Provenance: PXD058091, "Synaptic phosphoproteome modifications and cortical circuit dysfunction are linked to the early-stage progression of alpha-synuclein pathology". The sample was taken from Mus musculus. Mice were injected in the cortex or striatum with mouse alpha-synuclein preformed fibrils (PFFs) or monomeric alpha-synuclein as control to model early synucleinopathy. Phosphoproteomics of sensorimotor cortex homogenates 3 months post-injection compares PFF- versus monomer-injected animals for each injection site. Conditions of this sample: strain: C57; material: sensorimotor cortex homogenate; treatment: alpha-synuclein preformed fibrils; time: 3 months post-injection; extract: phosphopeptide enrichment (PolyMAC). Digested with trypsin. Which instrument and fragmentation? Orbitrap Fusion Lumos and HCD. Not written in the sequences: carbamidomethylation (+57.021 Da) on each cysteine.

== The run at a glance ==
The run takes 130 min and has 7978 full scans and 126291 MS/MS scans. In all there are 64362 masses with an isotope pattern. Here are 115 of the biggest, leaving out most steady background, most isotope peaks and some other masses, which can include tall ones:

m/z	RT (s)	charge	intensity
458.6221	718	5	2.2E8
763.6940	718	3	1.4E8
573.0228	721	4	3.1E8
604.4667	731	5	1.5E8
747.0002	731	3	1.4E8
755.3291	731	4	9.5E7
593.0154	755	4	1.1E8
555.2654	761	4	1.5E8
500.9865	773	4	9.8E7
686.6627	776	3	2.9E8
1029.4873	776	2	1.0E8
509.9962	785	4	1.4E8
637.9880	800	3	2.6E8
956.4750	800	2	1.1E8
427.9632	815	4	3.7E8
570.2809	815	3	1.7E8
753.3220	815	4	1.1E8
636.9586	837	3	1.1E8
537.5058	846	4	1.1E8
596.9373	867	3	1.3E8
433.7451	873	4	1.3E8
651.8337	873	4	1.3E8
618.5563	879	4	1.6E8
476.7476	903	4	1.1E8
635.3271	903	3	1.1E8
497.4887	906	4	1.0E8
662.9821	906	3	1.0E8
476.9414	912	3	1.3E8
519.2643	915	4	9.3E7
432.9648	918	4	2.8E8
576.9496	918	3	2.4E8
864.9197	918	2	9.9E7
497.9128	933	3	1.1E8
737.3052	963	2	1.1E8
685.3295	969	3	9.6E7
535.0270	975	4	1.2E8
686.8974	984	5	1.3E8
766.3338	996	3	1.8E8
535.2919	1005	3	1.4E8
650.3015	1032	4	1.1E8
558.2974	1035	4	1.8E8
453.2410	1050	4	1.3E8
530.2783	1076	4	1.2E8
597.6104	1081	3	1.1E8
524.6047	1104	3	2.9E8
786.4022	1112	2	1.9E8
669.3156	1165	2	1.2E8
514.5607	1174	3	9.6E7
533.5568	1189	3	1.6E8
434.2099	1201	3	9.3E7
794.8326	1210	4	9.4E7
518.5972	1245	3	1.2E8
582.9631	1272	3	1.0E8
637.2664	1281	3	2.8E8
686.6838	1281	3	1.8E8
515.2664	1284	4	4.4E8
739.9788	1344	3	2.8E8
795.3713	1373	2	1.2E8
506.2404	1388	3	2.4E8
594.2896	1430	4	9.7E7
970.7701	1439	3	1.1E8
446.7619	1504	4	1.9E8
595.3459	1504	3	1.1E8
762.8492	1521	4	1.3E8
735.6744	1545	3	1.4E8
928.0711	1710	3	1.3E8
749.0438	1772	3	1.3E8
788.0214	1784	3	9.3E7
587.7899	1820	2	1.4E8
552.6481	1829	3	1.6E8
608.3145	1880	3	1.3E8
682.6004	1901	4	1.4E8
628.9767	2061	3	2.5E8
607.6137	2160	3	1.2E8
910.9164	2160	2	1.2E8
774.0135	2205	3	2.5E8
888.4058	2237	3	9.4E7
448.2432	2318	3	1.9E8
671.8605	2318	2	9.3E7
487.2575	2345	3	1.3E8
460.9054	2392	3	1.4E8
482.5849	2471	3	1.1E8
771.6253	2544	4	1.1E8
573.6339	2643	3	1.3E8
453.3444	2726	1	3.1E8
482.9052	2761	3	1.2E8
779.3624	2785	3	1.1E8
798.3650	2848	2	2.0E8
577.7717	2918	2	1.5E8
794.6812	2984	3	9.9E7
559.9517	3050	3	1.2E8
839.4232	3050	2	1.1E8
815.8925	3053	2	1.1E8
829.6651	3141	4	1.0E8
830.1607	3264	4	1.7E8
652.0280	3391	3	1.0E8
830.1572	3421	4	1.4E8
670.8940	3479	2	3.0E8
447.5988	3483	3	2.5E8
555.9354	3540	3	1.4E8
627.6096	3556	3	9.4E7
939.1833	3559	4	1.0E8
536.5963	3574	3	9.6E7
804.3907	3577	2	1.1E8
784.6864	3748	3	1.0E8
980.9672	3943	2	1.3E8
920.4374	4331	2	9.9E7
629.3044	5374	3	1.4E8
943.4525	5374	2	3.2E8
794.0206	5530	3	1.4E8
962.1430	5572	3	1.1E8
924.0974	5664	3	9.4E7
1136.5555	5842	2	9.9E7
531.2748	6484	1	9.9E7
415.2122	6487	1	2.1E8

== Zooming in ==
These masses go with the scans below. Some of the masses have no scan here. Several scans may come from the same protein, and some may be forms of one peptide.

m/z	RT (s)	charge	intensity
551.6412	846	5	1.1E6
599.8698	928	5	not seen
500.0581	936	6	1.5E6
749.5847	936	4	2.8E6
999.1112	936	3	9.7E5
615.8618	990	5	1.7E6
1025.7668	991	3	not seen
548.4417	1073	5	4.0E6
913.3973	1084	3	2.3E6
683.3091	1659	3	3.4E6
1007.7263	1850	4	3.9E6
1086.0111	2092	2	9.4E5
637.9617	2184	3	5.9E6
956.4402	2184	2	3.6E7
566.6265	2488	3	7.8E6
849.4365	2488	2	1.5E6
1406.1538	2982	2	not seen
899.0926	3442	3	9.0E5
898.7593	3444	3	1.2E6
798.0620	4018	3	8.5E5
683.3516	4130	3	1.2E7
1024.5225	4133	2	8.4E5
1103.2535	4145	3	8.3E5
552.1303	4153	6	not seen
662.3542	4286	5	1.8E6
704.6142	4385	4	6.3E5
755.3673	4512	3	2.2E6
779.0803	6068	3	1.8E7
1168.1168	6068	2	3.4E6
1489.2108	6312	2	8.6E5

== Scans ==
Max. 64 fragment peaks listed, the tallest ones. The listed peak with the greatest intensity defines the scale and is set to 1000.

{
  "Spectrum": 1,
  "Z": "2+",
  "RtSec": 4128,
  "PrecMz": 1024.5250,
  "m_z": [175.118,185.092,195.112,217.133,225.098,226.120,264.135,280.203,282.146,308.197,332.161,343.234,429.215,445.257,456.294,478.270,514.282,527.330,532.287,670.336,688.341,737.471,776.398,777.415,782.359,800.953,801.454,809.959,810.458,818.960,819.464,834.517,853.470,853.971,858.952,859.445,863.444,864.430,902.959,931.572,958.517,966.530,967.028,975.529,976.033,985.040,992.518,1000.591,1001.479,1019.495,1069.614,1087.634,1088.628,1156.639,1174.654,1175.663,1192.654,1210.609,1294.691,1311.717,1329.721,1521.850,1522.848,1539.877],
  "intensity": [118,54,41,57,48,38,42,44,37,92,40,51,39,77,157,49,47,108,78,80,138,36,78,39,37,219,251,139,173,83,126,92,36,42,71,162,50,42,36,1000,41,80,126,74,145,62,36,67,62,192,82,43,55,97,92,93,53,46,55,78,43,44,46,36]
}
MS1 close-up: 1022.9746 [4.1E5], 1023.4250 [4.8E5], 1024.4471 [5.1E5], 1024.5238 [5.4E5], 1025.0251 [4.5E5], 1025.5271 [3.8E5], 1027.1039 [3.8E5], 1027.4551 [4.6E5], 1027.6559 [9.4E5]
Assigned peaks:
175.118,y1
456.294,y4
527.330,y5
737.471,y7
834.517,y8
931.572,y9
858.952,y16^2+
332.161,b3
429.215,b4
776.398,b7
863.444,b8
1000.591,y10-H3PO4
1087.634,y11-H3PO4
1174.654,y12-H3PO4
1311.717,y13-H3PO4
1521.850,y15-H3PO4
809.959,y16-H3PO4^2+
853.470,y17-H3PO4^2+
1019.495,b10-H3PO4
217.133,a2
975.529,precursor-H3PO4^2+
185.092,int(SP)
195.112,int(PP)
225.098,int(HS)
264.135,int(SPP-H2O)
282.146,int(SPP)
308.197,int(PPI)
445.257,int(PPIH)
532.287,int(PPIHS)
810.458,y16-H3PO4^2+ isotope
853.971,y17-H3PO4^2+ isotope
976.033,precursor-H3PO4^2+ isotope
1088.628,y11-H3PO4 isotope
1175.663,y12-H3PO4 isotope
1522.848,y15-H3PO4 isotope
ID: PFSPPIHSSS(ph)PPPIAPLAR (0.98)
Source protein: SH3-containing GRB2-like protein 3-interacting protein 1 (Sgip1, Q8VD37)

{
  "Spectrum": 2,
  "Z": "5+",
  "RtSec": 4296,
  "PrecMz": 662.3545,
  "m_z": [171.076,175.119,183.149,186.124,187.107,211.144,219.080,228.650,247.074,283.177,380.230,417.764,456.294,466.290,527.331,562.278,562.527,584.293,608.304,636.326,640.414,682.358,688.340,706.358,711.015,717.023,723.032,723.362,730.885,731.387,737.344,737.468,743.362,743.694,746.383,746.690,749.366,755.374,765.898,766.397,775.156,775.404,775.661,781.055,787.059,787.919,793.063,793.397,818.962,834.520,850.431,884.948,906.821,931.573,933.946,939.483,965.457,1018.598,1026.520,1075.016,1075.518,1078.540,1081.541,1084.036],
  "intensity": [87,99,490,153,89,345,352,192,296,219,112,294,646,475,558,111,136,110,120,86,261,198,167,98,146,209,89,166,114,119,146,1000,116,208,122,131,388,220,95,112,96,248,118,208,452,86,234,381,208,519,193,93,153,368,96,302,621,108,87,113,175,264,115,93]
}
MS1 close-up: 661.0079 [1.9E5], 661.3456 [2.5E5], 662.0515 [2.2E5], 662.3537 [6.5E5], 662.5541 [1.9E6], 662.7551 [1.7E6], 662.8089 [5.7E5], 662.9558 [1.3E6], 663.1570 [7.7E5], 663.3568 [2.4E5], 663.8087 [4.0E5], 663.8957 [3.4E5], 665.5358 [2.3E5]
Relative to scan 1, the neutral mass is about 1259.70 Da heavier. Recurring here: that scan's y1, y4, y5, y7, y8 and y9.
Assigned peaks:
175.119,y1
456.294,y4
228.650,y4^2+
527.331,y5
640.414,y6
737.468,y7
834.520,y8
417.764,y8^2+
931.573,y9
466.290,y9^2+
1018.598,y10
818.962,y16^2+
211.144,b2
884.948,b17^2+
793.063,b23^3+
183.149,a2
186.124,int(GK)
187.107,int(VS)
283.177,int(PGK)
380.230,int(PPGK)
793.397,b23^3+ isotope
ID: LPPGKPGVGDVSRPFS(ph)PPIHSSSPPPIAPLAR (0.70); alternatively LPPGKPGVGDVS(ph)RPFSPPIHSSSPPPIAPLAR (0.15)
The fragments leave the site open.
Source protein: SH3-containing GRB2-like protein 3-interacting protein 1 (Sgip1, Q8VD37)
Probable co-eluting peptide: DMIDLEANFEK [z=2] - b2 247.074, y5 608.304, y6 737.344, y7 850.431, y8 965.457, y9 1078.540

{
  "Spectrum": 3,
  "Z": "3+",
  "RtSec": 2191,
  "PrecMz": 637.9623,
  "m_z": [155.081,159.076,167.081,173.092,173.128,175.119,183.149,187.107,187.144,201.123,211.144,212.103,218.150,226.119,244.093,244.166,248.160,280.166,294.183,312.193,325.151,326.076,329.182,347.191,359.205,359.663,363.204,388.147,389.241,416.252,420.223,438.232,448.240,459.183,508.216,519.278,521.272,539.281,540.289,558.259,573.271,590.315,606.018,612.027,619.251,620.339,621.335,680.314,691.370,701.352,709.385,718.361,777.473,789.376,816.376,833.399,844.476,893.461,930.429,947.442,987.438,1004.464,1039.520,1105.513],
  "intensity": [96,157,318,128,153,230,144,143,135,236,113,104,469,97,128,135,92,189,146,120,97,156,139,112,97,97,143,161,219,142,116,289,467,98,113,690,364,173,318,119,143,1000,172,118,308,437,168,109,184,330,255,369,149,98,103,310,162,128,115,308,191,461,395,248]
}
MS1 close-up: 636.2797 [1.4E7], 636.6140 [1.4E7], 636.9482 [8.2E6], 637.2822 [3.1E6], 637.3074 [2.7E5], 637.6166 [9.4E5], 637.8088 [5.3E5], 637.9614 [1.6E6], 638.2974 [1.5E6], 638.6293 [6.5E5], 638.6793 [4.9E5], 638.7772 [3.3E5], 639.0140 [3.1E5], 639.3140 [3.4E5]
Assigned peaks:
218.150,y2
347.191,y3
448.240,y4
519.278,y5
590.315,y6
833.399,y8
947.442,y9
1004.464,y10
1105.513,y11
159.076,b2
326.076,b3
201.123,y2-NH3
329.182,y3-H2O
701.352,y7-NH3
816.376,y8-NH3
987.438,y10-NH3
325.151,b4-H3PO4
438.232,b5-H3PO4
539.281,b6-H3PO4
619.251,b6-H2O
709.385,b8-H3PO4
155.081,int(AT-H2O)
173.092,int(AT)
183.149,int(PL-CO)
211.144,int(PL)
244.093,int(DQ)
294.183,int(PLT-H2O)
312.193,int(PLT)
388.147,int(TGND)
ID: TGS(ph)PLTVATGNDQAATEAK (0.95)
Source protein: SH3-containing GRB2-like protein 3-interacting protein 1 (Sgip1, Q8VD37)

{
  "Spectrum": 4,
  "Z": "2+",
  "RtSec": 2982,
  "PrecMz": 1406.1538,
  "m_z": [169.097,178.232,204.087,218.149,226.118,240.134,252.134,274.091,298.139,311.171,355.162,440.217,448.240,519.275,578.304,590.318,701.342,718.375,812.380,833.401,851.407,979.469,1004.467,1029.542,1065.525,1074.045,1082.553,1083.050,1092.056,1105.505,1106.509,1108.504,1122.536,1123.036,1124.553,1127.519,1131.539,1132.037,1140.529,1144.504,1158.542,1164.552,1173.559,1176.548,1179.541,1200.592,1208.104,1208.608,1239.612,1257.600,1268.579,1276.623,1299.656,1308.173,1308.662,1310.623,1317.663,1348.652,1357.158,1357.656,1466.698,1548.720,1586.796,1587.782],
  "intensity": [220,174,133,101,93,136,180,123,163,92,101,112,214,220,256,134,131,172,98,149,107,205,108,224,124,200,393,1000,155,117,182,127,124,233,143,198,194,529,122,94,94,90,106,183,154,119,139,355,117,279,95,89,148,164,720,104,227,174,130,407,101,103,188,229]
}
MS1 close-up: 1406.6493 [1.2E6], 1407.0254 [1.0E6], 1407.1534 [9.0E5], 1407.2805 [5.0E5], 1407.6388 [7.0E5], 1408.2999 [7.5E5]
Relative to scan 3, the neutral mass is about 899.43 Da heavier. Recurring here: that scan's y2, y4, y5, y6, y8, y10 and y11.
Assigned peaks:
218.149,y2
448.240,y4
519.275,y5
590.318,y6
718.375,y7
833.401,y8
1004.467,y10
1105.505,y11
1176.548,y12
1586.796,y16
1131.539,y22^2+
701.342,y7-NH3
1158.542,y12-H2O
1257.600,y13-H2O
1082.553,y22-H3PO4^2+
1122.536,y22-H2O^2+
1123.036,y22-NH3^2+
1173.559,y23-NH3^2+
1127.519,b11-H3PO4
1357.158,precursor-H3PO4^2+
1083.050,y22-H3PO4^2+ isotope
1357.656,precursor-H3PO4^2+ isotope
ID: T(ph)VPATPPRTGS(ph)PLTVATGNDQAATEAK (0.75); alternatively TVPAT(ph)PPRTGS(ph)PLTVATGNDQAATEAK (0.05); alternatively T(ph)VPATPPRT(ph)GSPLTVATGNDQAATEAK (0.05)
The fragments leave the site open.
Source protein: SH3-containing GRB2-like protein 3-interacting protein 1 (Sgip1, Q8VD37)

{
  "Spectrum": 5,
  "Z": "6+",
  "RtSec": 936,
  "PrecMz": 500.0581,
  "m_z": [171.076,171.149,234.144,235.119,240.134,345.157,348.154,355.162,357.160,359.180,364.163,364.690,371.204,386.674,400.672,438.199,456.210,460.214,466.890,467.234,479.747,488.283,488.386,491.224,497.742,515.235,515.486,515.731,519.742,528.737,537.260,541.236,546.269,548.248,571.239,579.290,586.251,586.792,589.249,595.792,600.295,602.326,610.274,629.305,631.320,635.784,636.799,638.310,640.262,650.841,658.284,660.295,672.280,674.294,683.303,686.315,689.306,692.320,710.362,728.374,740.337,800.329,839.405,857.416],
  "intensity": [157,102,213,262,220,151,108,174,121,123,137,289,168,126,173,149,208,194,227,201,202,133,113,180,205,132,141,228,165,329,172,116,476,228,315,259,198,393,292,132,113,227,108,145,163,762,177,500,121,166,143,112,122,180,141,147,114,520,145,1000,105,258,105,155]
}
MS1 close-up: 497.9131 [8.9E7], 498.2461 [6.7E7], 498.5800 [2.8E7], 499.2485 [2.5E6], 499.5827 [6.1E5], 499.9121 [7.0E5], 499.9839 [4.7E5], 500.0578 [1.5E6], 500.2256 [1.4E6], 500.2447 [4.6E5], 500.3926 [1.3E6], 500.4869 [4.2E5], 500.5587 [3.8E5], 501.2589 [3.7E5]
Assigned peaks:
234.144,y2
371.204,y3
631.320,y5
728.374,y6
364.690,y6^2+
857.416,y7
497.742,y8^2+
546.269,y9^2+
638.310,y11^2+
692.320,y18^3+
740.337,y20^3+
589.249,b5
710.362,y6-H2O
839.405,y7-H2O
537.260,y9-H2O^2+
629.305,y11-H2O^2+
240.134,b2-H2O
355.162,b3-H2O
456.210,b4-H2O
571.239,b5-H2O
235.119,int(PH)
357.160,int(MQP)
364.163,int(PHE)
541.236,int(PDRDG)
548.248,int(PSPHE)
672.280,int(PDRDGM)
ID: EKDTDSTGSPDRDGMQPSPHEPPYHSK (0.90)
Source protein: SH3-containing GRB2-like protein 3-interacting protein 1 (Sgip1, Q8VD37)

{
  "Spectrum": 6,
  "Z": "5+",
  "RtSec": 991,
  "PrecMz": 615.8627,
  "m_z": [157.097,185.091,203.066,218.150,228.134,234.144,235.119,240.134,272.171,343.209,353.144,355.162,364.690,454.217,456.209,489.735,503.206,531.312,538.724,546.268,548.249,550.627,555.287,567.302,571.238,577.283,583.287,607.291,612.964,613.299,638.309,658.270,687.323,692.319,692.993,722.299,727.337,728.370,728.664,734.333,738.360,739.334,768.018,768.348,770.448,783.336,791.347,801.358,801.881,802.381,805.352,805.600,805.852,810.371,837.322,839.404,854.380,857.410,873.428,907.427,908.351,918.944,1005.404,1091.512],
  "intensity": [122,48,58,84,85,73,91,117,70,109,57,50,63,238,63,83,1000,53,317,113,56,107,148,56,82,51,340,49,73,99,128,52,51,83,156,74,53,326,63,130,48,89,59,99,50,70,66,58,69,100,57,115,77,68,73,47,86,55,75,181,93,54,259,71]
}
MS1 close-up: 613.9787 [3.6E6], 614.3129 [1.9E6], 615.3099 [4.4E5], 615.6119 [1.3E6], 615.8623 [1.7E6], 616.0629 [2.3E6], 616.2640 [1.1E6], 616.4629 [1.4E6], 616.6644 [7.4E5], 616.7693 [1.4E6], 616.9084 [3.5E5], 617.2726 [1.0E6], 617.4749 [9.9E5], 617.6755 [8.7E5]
Compared with scan 5, this peptide measures about 79.97 Da heavier. The peaks in common include that scan's y2, y6, y6^2+, y7, y9^2+, y11^2+ and y18^3+.
Assigned peaks:
234.144,y2
728.370,y6
364.690,y6^2+
857.410,y7
1091.512,y9
546.268,y9^2+
638.309,y11^2+
692.319,y18^3+
613.299,y5-H2O
839.404,y7-H2O
240.134,b2-H2O
355.162,b3-H2O
456.209,b4-H2O
571.238,b5-H2O
658.270,b6-H2O
722.299,b14-H3PO4^2+
548.249,int(PSPHE)
ID: EKDTDSTGS(ph)PDRDGMQPSPHEPPYHSK (0.55); alternatively EKDTDS(ph)TGSPDRDGMQPSPHEPPYHSK (0.15); alternatively EKDT(ph)DSTGSPDRDGMQPSPHEPPYHSK (0.10); alternatively EKDTDST(ph)GSPDRDGMQPSPHEPPYHSK (0.05)
The fragments leave the site open.
Source protein: SH3-containing GRB2-like protein 3-interacting protein 1 (Sgip1, Q8VD37)

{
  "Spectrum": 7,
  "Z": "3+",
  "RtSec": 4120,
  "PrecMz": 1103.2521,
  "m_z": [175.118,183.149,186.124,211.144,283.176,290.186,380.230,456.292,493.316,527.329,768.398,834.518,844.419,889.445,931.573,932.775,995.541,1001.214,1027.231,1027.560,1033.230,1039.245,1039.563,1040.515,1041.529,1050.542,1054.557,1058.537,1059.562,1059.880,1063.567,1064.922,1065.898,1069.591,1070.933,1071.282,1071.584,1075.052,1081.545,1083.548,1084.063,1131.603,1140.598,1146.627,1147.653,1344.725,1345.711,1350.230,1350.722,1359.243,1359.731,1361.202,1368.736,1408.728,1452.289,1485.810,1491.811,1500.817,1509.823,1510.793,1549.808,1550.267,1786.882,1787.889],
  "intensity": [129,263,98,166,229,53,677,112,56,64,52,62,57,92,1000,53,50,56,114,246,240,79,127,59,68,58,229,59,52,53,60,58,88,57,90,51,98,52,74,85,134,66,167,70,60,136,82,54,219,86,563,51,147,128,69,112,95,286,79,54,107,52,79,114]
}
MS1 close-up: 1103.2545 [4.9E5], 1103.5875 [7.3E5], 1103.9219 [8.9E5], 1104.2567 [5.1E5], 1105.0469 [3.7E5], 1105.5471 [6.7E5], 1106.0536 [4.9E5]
Assigned peaks:
175.118,y1
456.292,y4
527.329,y5
834.518,y8
931.573,y9
211.144,b2
493.316,b5
1058.537,b20^2+
1786.882,y17-NH3
1146.627,y22-H3PO4^2+
290.186,b3-H2O
183.149,a2
283.176,int(PGK)
380.230,int(PPGK)
1787.889,y17-NH3 isotope
ID: LPPGKPGVGDVSRPFS(ph)PPIHSSSPPPIAPLAR (0.35); alternatively LPPGKPGVGDVSRPFSPPIHSSS(ph)PPPIAPLAR (0.25); alternatively LPPGKPGVGDVS(ph)RPFSPPIHSSSPPPIAPLAR (0.15); alternatively LPPGKPGVGDVSRPFSPPIHS(ph)SSPPPIAPLAR (0.10); alternatively another sequence or form (0.15)
The fragments leave the site open.
Source protein: SH3-containing GRB2-like protein 3-interacting protein 1 (Sgip1, Q8VD37)

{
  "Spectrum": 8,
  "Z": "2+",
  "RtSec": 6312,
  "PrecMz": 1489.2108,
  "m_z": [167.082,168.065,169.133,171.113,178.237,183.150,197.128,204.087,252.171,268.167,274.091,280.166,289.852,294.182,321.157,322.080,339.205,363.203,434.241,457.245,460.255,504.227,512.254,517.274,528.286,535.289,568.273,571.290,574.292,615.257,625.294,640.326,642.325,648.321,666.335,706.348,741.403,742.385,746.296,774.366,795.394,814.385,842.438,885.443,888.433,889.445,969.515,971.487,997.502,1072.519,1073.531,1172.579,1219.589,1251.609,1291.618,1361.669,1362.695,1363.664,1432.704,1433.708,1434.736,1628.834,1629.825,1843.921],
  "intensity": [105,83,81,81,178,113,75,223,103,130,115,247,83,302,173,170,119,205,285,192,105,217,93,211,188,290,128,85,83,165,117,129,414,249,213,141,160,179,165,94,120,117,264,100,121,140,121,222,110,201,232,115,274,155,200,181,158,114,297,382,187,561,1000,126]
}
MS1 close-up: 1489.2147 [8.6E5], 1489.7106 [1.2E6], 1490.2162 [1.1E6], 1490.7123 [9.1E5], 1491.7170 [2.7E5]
Assigned peaks:
294.182,y2
457.245,y3
528.286,y4
642.325,y5
741.403,y6
842.438,y7
971.487,y8
1072.519,y9
1219.589,y10
1361.669,y12
1432.704,y13
1628.834,y15
322.080,b3
625.294,y5-NH3
321.157,b4-H3PO4
434.241,b5-H3PO4
535.289,b6-H3PO4
615.257,b6-H2O
666.335,b7-H3PO4
746.296,b7-H2O
1251.609,b13-H3PO4
169.133,int(PV-CO)
171.113,int(VA)
197.128,int(PV)
268.167,int(PVA)
339.205,int(PVAA)
571.290,int(PLTMGA)
1073.531,y9 isotope
1433.708,y13 isotope
1629.825,y15 isotope
ID: GPS(ph)PLTMGAQDTLPVAAAFTETVNAYFK (0.99)
Source protein: SH3-containing GRB2-like protein 3-interacting protein 1 (Sgip1, Q8VD37)

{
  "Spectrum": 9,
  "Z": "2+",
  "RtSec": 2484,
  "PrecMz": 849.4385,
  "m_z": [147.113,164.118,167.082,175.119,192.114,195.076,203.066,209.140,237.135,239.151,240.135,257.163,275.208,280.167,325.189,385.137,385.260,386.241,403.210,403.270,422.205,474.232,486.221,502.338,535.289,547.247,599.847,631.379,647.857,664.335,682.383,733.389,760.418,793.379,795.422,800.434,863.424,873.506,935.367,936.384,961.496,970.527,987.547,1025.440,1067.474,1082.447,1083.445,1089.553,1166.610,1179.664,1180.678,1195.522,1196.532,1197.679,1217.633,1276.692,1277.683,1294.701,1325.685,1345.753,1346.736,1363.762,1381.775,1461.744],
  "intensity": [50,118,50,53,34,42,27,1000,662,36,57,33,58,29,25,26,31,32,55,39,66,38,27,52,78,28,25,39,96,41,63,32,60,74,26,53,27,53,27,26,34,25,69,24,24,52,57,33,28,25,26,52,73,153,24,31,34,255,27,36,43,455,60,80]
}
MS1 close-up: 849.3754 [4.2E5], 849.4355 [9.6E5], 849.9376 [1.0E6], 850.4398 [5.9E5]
Assigned peaks:
147.113,y1
275.208,y2
403.270,y3
502.338,y4
631.379,y5
760.418,y6
873.506,y7
987.547,y8
1197.679,y10
1461.744,y12
237.135,b2
1067.474,b9
1196.532,b10
386.241,y3-NH3
970.527,y8-NH3
1179.664,y10-H2O
1180.678,y10-NH3
1363.762,y12-H3PO4
682.383,y12-H3PO4^2+
403.210,b4-H3PO4
1325.685,b12-H3PO4
209.140,a2
800.434,precursor-H3PO4^2+
257.163,int(QK)
325.189,int(PLN)
486.221,int(NLEE)
ID: HVPS(ph)PLNLEEVQKK (0.99)
Source protein: SH3-containing GRB2-like protein 3-interacting protein 1 (Sgip1, Q8VD37)
Probable co-eluting peptide: EGDTVIFASDDEQDR [z=2] - y1 175.119, y4 547.247, y8 935.367, y9 1082.447, y10 1195.522

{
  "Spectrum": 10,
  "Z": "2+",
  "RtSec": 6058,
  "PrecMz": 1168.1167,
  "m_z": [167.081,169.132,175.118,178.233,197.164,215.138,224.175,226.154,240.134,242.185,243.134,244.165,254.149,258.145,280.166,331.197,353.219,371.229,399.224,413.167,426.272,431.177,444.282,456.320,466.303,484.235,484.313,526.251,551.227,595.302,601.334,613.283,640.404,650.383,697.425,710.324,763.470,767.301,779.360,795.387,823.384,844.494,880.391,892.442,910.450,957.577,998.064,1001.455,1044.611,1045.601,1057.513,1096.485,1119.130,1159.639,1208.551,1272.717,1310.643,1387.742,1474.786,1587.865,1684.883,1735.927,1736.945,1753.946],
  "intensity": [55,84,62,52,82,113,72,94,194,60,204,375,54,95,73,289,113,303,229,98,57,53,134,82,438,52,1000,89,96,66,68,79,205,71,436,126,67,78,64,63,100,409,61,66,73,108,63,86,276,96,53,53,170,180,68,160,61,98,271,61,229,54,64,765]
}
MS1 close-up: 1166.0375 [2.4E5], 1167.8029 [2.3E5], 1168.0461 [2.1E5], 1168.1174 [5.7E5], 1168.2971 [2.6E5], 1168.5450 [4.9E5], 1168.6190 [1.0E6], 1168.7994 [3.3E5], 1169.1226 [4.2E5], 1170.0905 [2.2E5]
Assigned peaks:
244.165,y2
331.197,y3
444.282,y4
640.404,y6
697.425,y7
844.494,y8
957.577,y9
1044.611,y10
1159.639,y11
1272.717,y12
1387.742,y13
1474.786,y14
1587.865,y15
243.134,b2
371.229,b3
484.313,b4
226.154,y2-H2O
426.272,y4-H2O
1753.946,y17-H3PO4
998.064,y19-H3PO4^2+
353.219,b3-H2O
466.303,b4-H2O
650.383,b6-H3PO4
763.470,b7-H3PO4
215.138,a2
456.320,a4
1119.130,precursor-H3PO4^2+
240.134,int(EK-H2O)
242.185,int(KL)
254.149,int(GPV)
258.145,int(EK)
431.177,int(SDLD)
ID: IEKLPS(ph)ISDLDSIFGPVLSPK (0.99)
Source protein: SH3-containing GRB2-like protein 3-interacting protein 1 (Sgip1, Q8VD37)

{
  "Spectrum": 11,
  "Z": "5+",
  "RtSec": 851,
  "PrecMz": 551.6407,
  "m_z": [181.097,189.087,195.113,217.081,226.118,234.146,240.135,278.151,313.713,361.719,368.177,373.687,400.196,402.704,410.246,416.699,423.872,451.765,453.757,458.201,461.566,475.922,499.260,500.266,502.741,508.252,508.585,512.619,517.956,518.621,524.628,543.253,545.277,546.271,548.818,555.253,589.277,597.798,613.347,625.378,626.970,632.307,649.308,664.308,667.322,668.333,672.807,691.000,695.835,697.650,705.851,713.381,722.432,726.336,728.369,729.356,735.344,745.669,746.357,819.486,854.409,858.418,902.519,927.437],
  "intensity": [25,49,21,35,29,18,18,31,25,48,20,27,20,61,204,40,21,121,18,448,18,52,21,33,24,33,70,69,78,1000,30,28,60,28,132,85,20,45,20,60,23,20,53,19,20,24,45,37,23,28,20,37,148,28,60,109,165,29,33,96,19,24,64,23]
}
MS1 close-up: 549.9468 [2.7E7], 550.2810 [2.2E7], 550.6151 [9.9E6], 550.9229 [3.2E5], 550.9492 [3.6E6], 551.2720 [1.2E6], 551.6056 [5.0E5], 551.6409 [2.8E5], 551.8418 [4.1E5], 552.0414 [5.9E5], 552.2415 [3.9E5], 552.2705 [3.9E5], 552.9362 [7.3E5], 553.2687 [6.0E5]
Compared with scan 5, this peptide measures about 241.14 Da lighter. Shared peaks include that scan's y2, y6 and y9^2+.
Assigned peaks:
234.146,y2
728.369,y6
546.271,y9^2+
697.650,y18^3+
745.669,y20^3+
217.081,b2
189.087,a2
ID: DTDSTGSPDRDGM(ox)QPSPHEPPYHSK (0.90)
Source protein: SH3-containing GRB2-like protein 3-interacting protein 1 (Sgip1, Q8VD37)

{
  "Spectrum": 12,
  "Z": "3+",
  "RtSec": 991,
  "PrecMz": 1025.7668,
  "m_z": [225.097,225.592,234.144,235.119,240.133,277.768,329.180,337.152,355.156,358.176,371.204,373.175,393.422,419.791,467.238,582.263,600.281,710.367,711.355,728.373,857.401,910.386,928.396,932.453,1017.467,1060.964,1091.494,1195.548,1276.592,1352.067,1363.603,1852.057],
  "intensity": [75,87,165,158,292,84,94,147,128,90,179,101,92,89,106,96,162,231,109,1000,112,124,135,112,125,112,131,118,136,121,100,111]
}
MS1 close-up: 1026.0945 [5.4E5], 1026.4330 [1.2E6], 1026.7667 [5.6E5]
Assigned peaks:
234.144,y2
371.204,y3
728.373,y6
857.401,y7
1352.067,y24^2+
373.175,b3
710.367,y6-H2O
711.355,y6-NH3
240.133,b2-H2O
355.156,b3-H2O
1060.964,b20-H3PO4^2+
225.097,int(HS)
235.119,int(PH)
358.176,int(PPY)
ID: EKDTDSTGSPDRDGMQPS(ph)PHEPPYHSK (0.40); alternatively EKDTDSTGS(ph)PDRDGMQPSPHEPPYHSK (0.10); alternatively another sequence or form (0.50)
The fragments leave the site open.
Source protein: SH3-containing GRB2-like protein 3-interacting protein 1 (Sgip1, Q8VD37), if the peptide is right

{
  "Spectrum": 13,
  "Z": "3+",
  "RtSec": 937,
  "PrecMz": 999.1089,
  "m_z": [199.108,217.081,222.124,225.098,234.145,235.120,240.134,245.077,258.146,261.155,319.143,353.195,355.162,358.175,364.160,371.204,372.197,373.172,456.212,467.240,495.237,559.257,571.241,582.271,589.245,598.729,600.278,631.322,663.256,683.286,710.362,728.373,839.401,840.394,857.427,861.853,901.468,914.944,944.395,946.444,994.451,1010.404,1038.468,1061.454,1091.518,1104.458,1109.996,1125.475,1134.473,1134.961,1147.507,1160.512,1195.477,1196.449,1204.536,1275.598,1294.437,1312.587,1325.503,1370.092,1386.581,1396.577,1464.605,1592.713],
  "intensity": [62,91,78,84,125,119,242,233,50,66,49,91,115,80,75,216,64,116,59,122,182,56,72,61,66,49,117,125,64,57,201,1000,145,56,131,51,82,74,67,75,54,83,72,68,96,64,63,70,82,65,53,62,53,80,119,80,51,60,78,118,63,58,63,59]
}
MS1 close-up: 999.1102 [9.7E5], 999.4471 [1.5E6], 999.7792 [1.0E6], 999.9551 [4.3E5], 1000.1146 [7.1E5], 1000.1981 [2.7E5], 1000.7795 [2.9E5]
The same neutral mass as scan 5, at another charge and at about the same time. Recurring here: scan 5's b5, y2, y3, y5, y6 and y7.
Assigned peaks:
234.145,y2
371.204,y3
631.322,y5
728.373,y6
857.427,y7
1091.518,y9
1275.598,y11
1109.996,y20^2+
1160.512,y21^2+
258.146,b2
373.172,b3
589.245,b5
1134.473,b21^2+
353.195,y3-H2O
710.362,y6-H2O
839.401,y7-H2O
840.394,y7-NH3
240.134,b2-H2O
355.162,b3-H2O
456.212,b4-H2O
571.241,b5-H2O
1386.581,b13-H2O
944.395,b18-NH3^2+
1061.454,b20-NH3^2+
1125.475,b21-H2O^2+
217.081,int(DT)
225.098,int(HS)
235.120,int(PH)
358.175,int(PPY)
364.160,int(PHE)
495.237,int(PPYH)
582.271,int(PPYHS)
ID: EKDTDSTGSPDRDGMQPSPHEPPYHSK (0.90)
Source protein: SH3-containing GRB2-like protein 3-interacting protein 1 (Sgip1, Q8VD37)

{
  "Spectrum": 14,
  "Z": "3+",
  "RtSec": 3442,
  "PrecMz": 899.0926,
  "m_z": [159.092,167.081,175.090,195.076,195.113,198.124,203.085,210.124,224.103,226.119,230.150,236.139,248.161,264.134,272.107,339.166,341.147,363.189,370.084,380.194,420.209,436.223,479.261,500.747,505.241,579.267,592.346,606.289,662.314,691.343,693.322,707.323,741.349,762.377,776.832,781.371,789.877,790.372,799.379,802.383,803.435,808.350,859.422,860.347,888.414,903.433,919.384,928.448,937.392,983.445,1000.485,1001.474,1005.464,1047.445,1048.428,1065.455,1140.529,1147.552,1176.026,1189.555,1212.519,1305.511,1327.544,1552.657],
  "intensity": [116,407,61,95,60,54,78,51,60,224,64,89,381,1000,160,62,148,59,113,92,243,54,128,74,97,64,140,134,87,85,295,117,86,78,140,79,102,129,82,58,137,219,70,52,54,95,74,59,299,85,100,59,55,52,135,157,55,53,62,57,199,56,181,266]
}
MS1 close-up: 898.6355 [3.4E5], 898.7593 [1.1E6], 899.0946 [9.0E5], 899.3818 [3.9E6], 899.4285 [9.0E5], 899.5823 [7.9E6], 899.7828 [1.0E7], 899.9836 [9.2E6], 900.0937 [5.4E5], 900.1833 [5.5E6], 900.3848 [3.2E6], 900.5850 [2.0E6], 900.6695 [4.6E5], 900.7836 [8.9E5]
Assigned peaks:
248.161,y2
662.314,y6
790.372,y7
1005.464,y9
380.194,b3
479.261,b4
592.346,b5
803.435,b7
230.150,y2-H2O
ID: LEHVLPNPQLLCCDNTQNDANTK at M+1 (0.85); alternatively another sequence or form (0.15)
Source protein: SH3-containing GRB2-like protein 3-interacting protein 1 (Sgip1, Q8VD37)

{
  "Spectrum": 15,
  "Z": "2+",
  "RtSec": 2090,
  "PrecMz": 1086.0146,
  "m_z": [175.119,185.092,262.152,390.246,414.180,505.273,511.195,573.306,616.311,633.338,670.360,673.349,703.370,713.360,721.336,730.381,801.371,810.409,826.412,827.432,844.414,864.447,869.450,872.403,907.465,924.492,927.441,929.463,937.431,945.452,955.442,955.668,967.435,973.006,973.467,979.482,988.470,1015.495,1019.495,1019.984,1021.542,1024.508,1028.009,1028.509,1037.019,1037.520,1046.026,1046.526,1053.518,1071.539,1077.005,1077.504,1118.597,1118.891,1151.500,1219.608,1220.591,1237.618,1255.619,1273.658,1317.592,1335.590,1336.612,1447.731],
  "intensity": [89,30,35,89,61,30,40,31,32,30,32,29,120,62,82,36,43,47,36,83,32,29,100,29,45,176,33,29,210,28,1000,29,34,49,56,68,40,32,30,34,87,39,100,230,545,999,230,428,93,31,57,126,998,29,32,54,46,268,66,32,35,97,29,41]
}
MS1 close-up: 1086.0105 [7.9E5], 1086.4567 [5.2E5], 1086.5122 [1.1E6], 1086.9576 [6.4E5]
Assigned peaks:
175.119,y1
633.338,y5
730.381,y6
827.432,y7
924.492,y8
1021.542,y9
1118.597,y10
801.371,b7
872.403,b8
616.311,y5-NH3
713.360,y6-NH3
810.409,y7-NH3
907.465,y8-NH3
955.442,b9-H3PO4
1037.019,precursor-H3PO4^2+
1077.005,precursor-H2O^2+
1077.504,precursor-NH3^2+
1037.520,precursor-H3PO4^2+ isotope
ID: ECGLGQRAT(ph)PPPPPPPTYR (0.99)
Source protein: SH3-containing GRB2-like protein 3-interacting protein 1 (Sgip1, Q8VD37)

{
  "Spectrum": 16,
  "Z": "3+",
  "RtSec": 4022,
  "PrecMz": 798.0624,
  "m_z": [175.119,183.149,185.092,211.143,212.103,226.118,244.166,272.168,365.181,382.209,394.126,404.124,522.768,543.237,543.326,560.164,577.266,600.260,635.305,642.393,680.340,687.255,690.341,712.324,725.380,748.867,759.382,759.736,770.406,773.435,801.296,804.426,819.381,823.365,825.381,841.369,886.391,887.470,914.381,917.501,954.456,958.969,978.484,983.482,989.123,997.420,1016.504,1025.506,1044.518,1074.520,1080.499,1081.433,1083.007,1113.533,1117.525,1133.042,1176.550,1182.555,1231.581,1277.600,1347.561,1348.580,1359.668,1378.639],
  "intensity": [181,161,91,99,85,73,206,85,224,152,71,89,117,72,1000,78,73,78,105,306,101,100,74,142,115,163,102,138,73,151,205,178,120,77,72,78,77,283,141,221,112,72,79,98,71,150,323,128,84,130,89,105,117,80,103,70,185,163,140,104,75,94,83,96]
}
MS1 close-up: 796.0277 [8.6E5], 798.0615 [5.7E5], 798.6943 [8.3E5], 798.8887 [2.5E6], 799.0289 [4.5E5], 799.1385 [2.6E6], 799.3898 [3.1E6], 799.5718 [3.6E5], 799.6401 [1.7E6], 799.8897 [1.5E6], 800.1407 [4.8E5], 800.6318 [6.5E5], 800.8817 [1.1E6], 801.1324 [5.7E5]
Assigned peaks:
244.166,y2
712.324,y6
841.369,y7
954.456,y8
1117.525,y9
1347.561,y11
1083.007,y18^2+
804.426,b7
917.501,b8
823.365,y7-H2O
211.143,b2-NH3
ID: KVAEQTFIKDDYLETLSS(ph)PK (0.60); alternatively KVAEQTFIKDDYLETLS(ph)SPK (0.20); alternatively KVAEQTFIKDDYLET(ph)LSSPK (0.10)
The fragments leave the site open.
Source protein: SH3-containing GRB2-like protein 3-interacting protein 1 (Sgip1, Q8VD37)

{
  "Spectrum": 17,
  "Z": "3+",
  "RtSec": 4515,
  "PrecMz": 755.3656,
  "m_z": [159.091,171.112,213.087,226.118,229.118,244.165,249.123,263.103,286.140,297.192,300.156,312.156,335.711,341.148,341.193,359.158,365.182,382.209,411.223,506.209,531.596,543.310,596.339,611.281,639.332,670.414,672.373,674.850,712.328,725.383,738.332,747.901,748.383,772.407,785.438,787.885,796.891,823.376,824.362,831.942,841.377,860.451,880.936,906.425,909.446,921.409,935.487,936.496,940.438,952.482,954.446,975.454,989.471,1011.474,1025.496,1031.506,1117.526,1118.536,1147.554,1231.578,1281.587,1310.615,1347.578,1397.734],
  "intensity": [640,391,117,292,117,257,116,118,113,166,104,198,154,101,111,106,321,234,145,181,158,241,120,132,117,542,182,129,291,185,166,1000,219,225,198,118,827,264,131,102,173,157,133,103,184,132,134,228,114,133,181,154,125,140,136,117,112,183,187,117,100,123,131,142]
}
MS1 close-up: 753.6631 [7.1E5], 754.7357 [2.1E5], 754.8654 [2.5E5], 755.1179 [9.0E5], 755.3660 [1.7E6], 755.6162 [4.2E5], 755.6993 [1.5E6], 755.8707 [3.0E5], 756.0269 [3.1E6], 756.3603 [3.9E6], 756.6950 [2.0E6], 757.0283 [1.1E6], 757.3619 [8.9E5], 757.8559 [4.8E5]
Assigned peaks:
244.165,y2
611.281,y5
712.328,y6
841.377,y7
954.446,y8
1117.526,y9
1347.578,y11
738.332,y12^2+
171.112,b2
300.156,b3
1147.554,b10
1310.615,b11
823.376,y7-H2O
ID: VAEQTFIKDDYLETLSS(ph)PK (0.85); alternatively VAEQTFIKDDYLETLS(ph)SPK (0.10)
The fragments leave the site open.
Source protein: SH3-containing GRB2-like protein 3-interacting protein 1 (Sgip1, Q8VD37)
Probable co-eluting peptide: GPAVGIDLGTTYSCVGVFQHGK [z=3] - b3 226.118, y3 341.193, b5 382.209, y7 772.407, y9 1031.506, y10 1118.536

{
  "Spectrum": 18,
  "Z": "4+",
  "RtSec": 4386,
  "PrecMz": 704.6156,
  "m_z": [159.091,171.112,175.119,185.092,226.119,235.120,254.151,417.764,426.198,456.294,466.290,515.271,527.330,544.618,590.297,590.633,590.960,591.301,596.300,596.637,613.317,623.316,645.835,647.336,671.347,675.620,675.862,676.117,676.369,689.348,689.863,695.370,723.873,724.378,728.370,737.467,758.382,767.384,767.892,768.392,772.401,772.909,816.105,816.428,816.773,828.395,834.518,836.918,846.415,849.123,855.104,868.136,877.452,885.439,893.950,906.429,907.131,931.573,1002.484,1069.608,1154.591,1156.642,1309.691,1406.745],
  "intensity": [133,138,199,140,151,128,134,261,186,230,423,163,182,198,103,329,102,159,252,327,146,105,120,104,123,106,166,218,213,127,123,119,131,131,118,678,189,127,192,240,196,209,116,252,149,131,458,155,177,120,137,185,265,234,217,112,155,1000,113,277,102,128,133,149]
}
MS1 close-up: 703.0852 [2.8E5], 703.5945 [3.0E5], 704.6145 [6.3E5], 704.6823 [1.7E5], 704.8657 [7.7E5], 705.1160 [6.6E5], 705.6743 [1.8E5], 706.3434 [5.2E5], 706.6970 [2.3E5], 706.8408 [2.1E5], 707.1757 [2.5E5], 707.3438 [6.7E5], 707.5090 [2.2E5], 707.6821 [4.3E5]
Assigned peaks:
175.119,y1
456.294,y4
527.330,y5
737.467,y7
834.518,y8
417.764,y8^2+
931.573,y9
466.290,y9^2+
254.151,b3
426.198,b5
647.336,b13^2+
1406.745,b14
772.401,b15^2+
515.271,b15^3+
590.297,b12-NH3^2+
893.950,b18-H3PO4^2+
185.092,int(SP)
772.909,b15^2+ isotope
ID: PGVGDVSRPFSPPIHSSS(ph)PPPIAPLAR (0.50); alternatively PGVGDVSRPFSPPIHS(ph)SSPPPIAPLAR (0.30); alternatively PGVGDVSRPFSPPIHSS(ph)SPPPIAPLAR (0.10)
The fragments leave the site open.
Source protein: SH3-containing GRB2-like protein 3-interacting protein 1 (Sgip1, Q8VD37)

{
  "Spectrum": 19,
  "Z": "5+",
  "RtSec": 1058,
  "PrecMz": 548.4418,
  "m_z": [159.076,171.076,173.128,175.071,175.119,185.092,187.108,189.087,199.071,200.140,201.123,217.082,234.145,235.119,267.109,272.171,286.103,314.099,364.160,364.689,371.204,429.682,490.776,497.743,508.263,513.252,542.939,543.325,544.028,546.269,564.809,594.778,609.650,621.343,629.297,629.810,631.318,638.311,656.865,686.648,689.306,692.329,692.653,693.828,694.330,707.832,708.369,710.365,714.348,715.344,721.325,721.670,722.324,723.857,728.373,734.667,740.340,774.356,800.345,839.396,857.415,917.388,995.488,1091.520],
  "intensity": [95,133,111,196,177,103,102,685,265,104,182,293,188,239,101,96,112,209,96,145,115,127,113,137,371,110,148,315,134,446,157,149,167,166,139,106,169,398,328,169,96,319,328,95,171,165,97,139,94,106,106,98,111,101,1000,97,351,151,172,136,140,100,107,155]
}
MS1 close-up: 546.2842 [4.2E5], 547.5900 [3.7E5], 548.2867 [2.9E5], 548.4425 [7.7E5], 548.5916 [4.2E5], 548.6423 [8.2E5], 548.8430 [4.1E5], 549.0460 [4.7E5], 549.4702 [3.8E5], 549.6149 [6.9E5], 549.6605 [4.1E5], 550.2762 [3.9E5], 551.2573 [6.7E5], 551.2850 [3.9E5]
Compared with scan 11, the neutral mass is about 15.99 Da lighter. The peaks in common include that scan's b2, y2, y6 and y9^2+. Shifted by that mass, divided by the ion's charge: that scan's y18^3+ to 692.329, y20^3+ to 740.340.
Assigned peaks:
234.145,y2
371.204,y3
631.318,y5
728.373,y6
364.689,y6^2+
857.415,y7
497.743,y8^2+
1091.520,y9
546.269,y9^2+
638.311,y11^2+
692.329,y18^3+
721.325,y19^3+
740.340,y20^3+
217.082,b2
710.365,y6-H2O
839.396,y7-H2O
629.297,y11-H2O^2+
693.828,y12-NH3^2+
199.071,b2-H2O
314.099,b3-H2O
189.087,a2
159.076,int(TG)
185.092,int(SP)
235.119,int(PH)
267.109,int(HE)
364.160,int(PHE)
ID: DTDSTGSPDRDGMQPSPHEPPYHSK (0.99)
Source protein: SH3-containing GRB2-like protein 3-interacting protein 1 (Sgip1, Q8VD37)

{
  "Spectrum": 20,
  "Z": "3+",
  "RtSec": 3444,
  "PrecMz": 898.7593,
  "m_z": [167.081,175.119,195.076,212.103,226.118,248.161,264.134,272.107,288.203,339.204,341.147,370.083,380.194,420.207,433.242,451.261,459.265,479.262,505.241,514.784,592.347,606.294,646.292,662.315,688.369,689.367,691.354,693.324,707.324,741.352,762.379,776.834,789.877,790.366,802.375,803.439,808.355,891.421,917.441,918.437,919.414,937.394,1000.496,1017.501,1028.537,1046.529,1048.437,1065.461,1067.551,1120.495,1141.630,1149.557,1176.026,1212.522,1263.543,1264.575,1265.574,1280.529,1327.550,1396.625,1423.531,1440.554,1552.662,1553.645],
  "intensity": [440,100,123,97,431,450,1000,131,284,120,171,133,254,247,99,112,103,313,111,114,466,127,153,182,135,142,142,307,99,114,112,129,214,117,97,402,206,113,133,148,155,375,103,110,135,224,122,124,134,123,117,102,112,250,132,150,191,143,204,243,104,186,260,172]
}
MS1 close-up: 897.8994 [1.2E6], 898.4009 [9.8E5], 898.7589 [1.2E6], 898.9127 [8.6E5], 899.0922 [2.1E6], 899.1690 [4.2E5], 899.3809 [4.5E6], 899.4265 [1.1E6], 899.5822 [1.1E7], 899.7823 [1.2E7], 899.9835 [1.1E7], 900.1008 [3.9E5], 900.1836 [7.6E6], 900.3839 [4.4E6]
Assigned peaks:
248.161,y2
433.242,y4
662.315,y6
790.366,y7
891.421,y8
1120.495,y10
1280.529,y11
1440.554,y12
1553.645,y13
380.194,b3
479.262,b4
592.347,b5
803.439,b7
1028.537,b9
514.784,b9^2+
1141.630,b10
1423.531,y12-NH3
1265.574,b22-H2O^2+
339.204,int(PQL)
ID: LEHVLPNPQLLCCDNTQNDANTK (0.99)
Source protein: SH3-containing GRB2-like protein 3-interacting protein 1 (Sgip1, Q8VD37)

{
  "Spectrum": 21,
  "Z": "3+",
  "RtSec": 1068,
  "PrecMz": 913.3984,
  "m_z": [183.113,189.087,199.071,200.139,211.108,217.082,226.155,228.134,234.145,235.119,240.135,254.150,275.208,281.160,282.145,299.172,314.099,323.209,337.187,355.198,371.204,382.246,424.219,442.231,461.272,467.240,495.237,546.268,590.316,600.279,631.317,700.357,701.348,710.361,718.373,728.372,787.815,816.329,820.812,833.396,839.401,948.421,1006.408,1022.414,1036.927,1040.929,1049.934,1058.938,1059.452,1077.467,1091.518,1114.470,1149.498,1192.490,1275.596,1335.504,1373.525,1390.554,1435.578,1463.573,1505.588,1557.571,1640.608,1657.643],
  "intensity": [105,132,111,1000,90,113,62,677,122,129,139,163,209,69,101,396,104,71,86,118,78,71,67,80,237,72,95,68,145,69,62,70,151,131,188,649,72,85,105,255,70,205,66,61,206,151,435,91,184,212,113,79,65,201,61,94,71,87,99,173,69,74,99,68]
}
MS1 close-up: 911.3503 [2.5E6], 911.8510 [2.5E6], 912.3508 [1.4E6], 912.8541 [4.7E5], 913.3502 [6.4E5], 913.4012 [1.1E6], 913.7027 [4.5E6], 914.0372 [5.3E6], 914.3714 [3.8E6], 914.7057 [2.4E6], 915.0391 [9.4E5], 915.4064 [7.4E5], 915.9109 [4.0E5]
Same neutral mass as scan 19, in a different charge state and at about the same time. The peaks in common include scan 19's b2, y2, y3, y5, y6, y9 and y9^2+.
Assigned peaks:
234.145,y2
371.204,y3
631.317,y5
728.372,y6
1091.518,y9
546.268,y9^2+
1275.596,y11
217.082,b2
1335.504,b13
1463.573,b14
710.361,y6-H2O
839.401,y7-H2O
199.071,b2-H2O
314.099,b3-H2O
189.087,a2
1435.578,a14
282.145,int(PSP)
495.237,int(PPYH)
ID: DTDSTGSPDRDGMQPSPHEPPYHSK (0.90)
Source protein: SH3-containing GRB2-like protein 3-interacting protein 1 (Sgip1, Q8VD37)

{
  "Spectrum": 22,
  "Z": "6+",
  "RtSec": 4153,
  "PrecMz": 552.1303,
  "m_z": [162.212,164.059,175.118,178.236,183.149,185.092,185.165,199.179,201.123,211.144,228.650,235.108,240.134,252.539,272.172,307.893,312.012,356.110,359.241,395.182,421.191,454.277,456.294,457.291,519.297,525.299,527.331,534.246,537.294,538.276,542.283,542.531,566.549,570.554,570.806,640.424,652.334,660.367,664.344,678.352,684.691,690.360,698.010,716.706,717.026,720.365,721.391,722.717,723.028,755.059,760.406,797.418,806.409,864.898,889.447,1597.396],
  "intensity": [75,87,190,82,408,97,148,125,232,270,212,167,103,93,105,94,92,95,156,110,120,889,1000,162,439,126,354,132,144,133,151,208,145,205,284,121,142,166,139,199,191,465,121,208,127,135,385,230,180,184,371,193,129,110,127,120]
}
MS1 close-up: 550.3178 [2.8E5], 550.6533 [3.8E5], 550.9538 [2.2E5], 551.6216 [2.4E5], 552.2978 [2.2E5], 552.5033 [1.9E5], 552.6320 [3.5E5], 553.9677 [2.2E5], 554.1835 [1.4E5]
Assigned peaks:
175.118,y1
359.241,y3
456.294,y4
228.650,y4^2+
527.331,y5
797.418,y22^3+
211.144,b2
183.149,a2
ID: LPPGKPGVGDVSRPFSPPIHSSS(ph)PPPIAPLAR (0.20); alternatively LPPGKPGVGDVSRPFS(ph)PPIHSSSPPPIAPLAR (0.20); alternatively LPPGKPGVGDVSRPFSPPIHSS(ph)SPPPIAPLAR (0.10); alternatively LPPGKPGVGDVSRPFSPPIHS(ph)SSPPPIAPLAR (0.10); alternatively another sequence or form (0.40)
The fragments leave the site open.
Source protein: SH3-containing GRB2-like protein 3-interacting protein 1 (Sgip1, Q8VD37), if the peptide is right

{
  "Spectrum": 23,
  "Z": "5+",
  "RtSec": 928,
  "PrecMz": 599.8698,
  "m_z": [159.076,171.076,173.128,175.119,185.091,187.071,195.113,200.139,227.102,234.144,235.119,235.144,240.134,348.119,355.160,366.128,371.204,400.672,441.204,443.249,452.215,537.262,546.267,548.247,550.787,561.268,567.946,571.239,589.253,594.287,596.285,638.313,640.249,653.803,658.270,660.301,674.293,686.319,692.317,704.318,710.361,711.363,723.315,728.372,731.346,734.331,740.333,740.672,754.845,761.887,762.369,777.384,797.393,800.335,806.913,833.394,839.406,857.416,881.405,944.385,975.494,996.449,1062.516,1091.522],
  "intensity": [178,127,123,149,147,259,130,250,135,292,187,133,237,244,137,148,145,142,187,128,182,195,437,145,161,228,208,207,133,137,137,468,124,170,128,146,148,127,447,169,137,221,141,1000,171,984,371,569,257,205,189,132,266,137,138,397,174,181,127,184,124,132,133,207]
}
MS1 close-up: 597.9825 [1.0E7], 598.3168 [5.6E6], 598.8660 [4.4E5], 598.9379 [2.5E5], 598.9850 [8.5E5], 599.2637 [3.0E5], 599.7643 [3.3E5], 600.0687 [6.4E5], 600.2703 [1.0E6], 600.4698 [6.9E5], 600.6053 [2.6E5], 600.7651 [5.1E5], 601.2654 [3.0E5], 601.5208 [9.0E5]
The same neutral mass as scan 5, at another charge and at about the same time. Recurring here: that scan's y2, y3, y6, y7, y9^2+, y11^2+, y18^3+ and y20^3+.
Assigned peaks:
234.144,y2
371.204,y3
728.372,y6
857.416,y7
1091.522,y9
546.267,y9^2+
638.313,y11^2+
692.317,y18^3+
740.333,y20^3+
589.253,b5
710.361,y6-H2O
839.406,y7-H2O
537.262,y9-H2O^2+
240.134,b2-H2O
355.160,b3-H2O
571.239,b5-H2O
658.270,b6-H2O
944.385,b18-NH3^2+
548.247,int(PSPHE)
740.672,y20^3+ isotope
ID: EKDTDSTGSPDRDGMQPSPHEPPYHSK (0.90)
Source protein: SH3-containing GRB2-like protein 3-interacting protein 1 (Sgip1, Q8VD37)

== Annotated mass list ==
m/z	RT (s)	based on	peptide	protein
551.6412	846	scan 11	DTDSTGSPDRDGM(ox)QPSPHEPPYHSK	Sgip1
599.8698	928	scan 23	EKDTDSTGSPDRDGMQPSPHEPPYHSK	Sgip1
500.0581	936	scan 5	EKDTDSTGSPDRDGMQPSPHEPPYHSK	Sgip1
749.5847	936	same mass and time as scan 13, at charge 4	EKDTDSTGSPDRDGMQPSPHEPPYHSK	Sgip1
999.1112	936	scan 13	EKDTDSTGSPDRDGMQPSPHEPPYHSK	Sgip1
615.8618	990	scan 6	EKDTDSTGS(ph)PDRDGMQPSPHEPPYHSK (site uncertain)	Sgip1
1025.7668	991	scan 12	EKDTDSTGSPDRDGMQPS(ph)PHEPPYHSK (only a guess)	Sgip1, if the peptide is right
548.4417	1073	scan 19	DTDSTGSPDRDGMQPSPHEPPYHSK	Sgip1
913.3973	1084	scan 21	DTDSTGSPDRDGMQPSPHEPPYHSK	Sgip1
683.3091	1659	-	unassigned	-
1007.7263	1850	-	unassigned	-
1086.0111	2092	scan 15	ECGLGQRAT(ph)PPPPPPPTYR	Sgip1
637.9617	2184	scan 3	TGS(ph)PLTVATGNDQAATEAK	Sgip1
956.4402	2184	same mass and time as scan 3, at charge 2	TGS(ph)PLTVATGNDQAATEAK	Sgip1
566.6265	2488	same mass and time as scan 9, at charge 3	HVPS(ph)PLNLEEVQKK	Sgip1
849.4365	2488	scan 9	HVPS(ph)PLNLEEVQKK	Sgip1
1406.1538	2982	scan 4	T(ph)VPATPPRTGS(ph)PLTVATGNDQAATEAK (site uncertain)	Sgip1
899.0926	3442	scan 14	LEHVLPNPQLLCCDNTQNDANTK at M+1	Sgip1
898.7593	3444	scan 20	LEHVLPNPQLLCCDNTQNDANTK	Sgip1
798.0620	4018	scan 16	KVAEQTFIKDDYLETLSS(ph)PK (site uncertain)	Sgip1
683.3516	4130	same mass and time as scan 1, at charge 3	PFSPPIHSSS(ph)PPPIAPLAR	Sgip1
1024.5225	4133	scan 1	PFSPPIHSSS(ph)PPPIAPLAR	Sgip1
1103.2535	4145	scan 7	LPPGKPGVGDVSRPFS(ph)PPIHSSSPPPIAPLAR (site uncertain)	Sgip1
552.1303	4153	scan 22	LPPGKPGVGDVSRPFSPPIHSSS(ph)PPPIAPLAR (only a guess)	Sgip1, if the peptide is right
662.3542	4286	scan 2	LPPGKPGVGDVSRPFS(ph)PPIHSSSPPPIAPLAR (site uncertain)	Sgip1
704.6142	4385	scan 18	PGVGDVSRPFSPPIHSSS(ph)PPPIAPLAR (site uncertain)	Sgip1
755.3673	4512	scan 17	VAEQTFIKDDYLETLSS(ph)PK (site uncertain)	Sgip1
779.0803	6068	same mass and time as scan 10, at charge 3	IEKLPS(ph)ISDLDSIFGPVLSPK	Sgip1
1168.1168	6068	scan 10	IEKLPS(ph)ISDLDSIFGPVLSPK	Sgip1
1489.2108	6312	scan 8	GPS(ph)PLTMGAQDTLPVAAAFTETVNAYFK	Sgip1

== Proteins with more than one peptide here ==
- Scans 1, 2, 3, 4, 5, 6, 7, 8, 9, 10, 11, 13, 14, 15, 16, 17, 18, 19, 20, 21 and 23: 14 peptides of SH3-containing GRB2-like protein 3-interacting protein 1 (Sgip1, Q8VD37). These scans cover residues 19-45, 255-302, 368-419, 469-500, 526-553 and 599-621 of its 806 residues. Scans 12 and 22 may belong here too.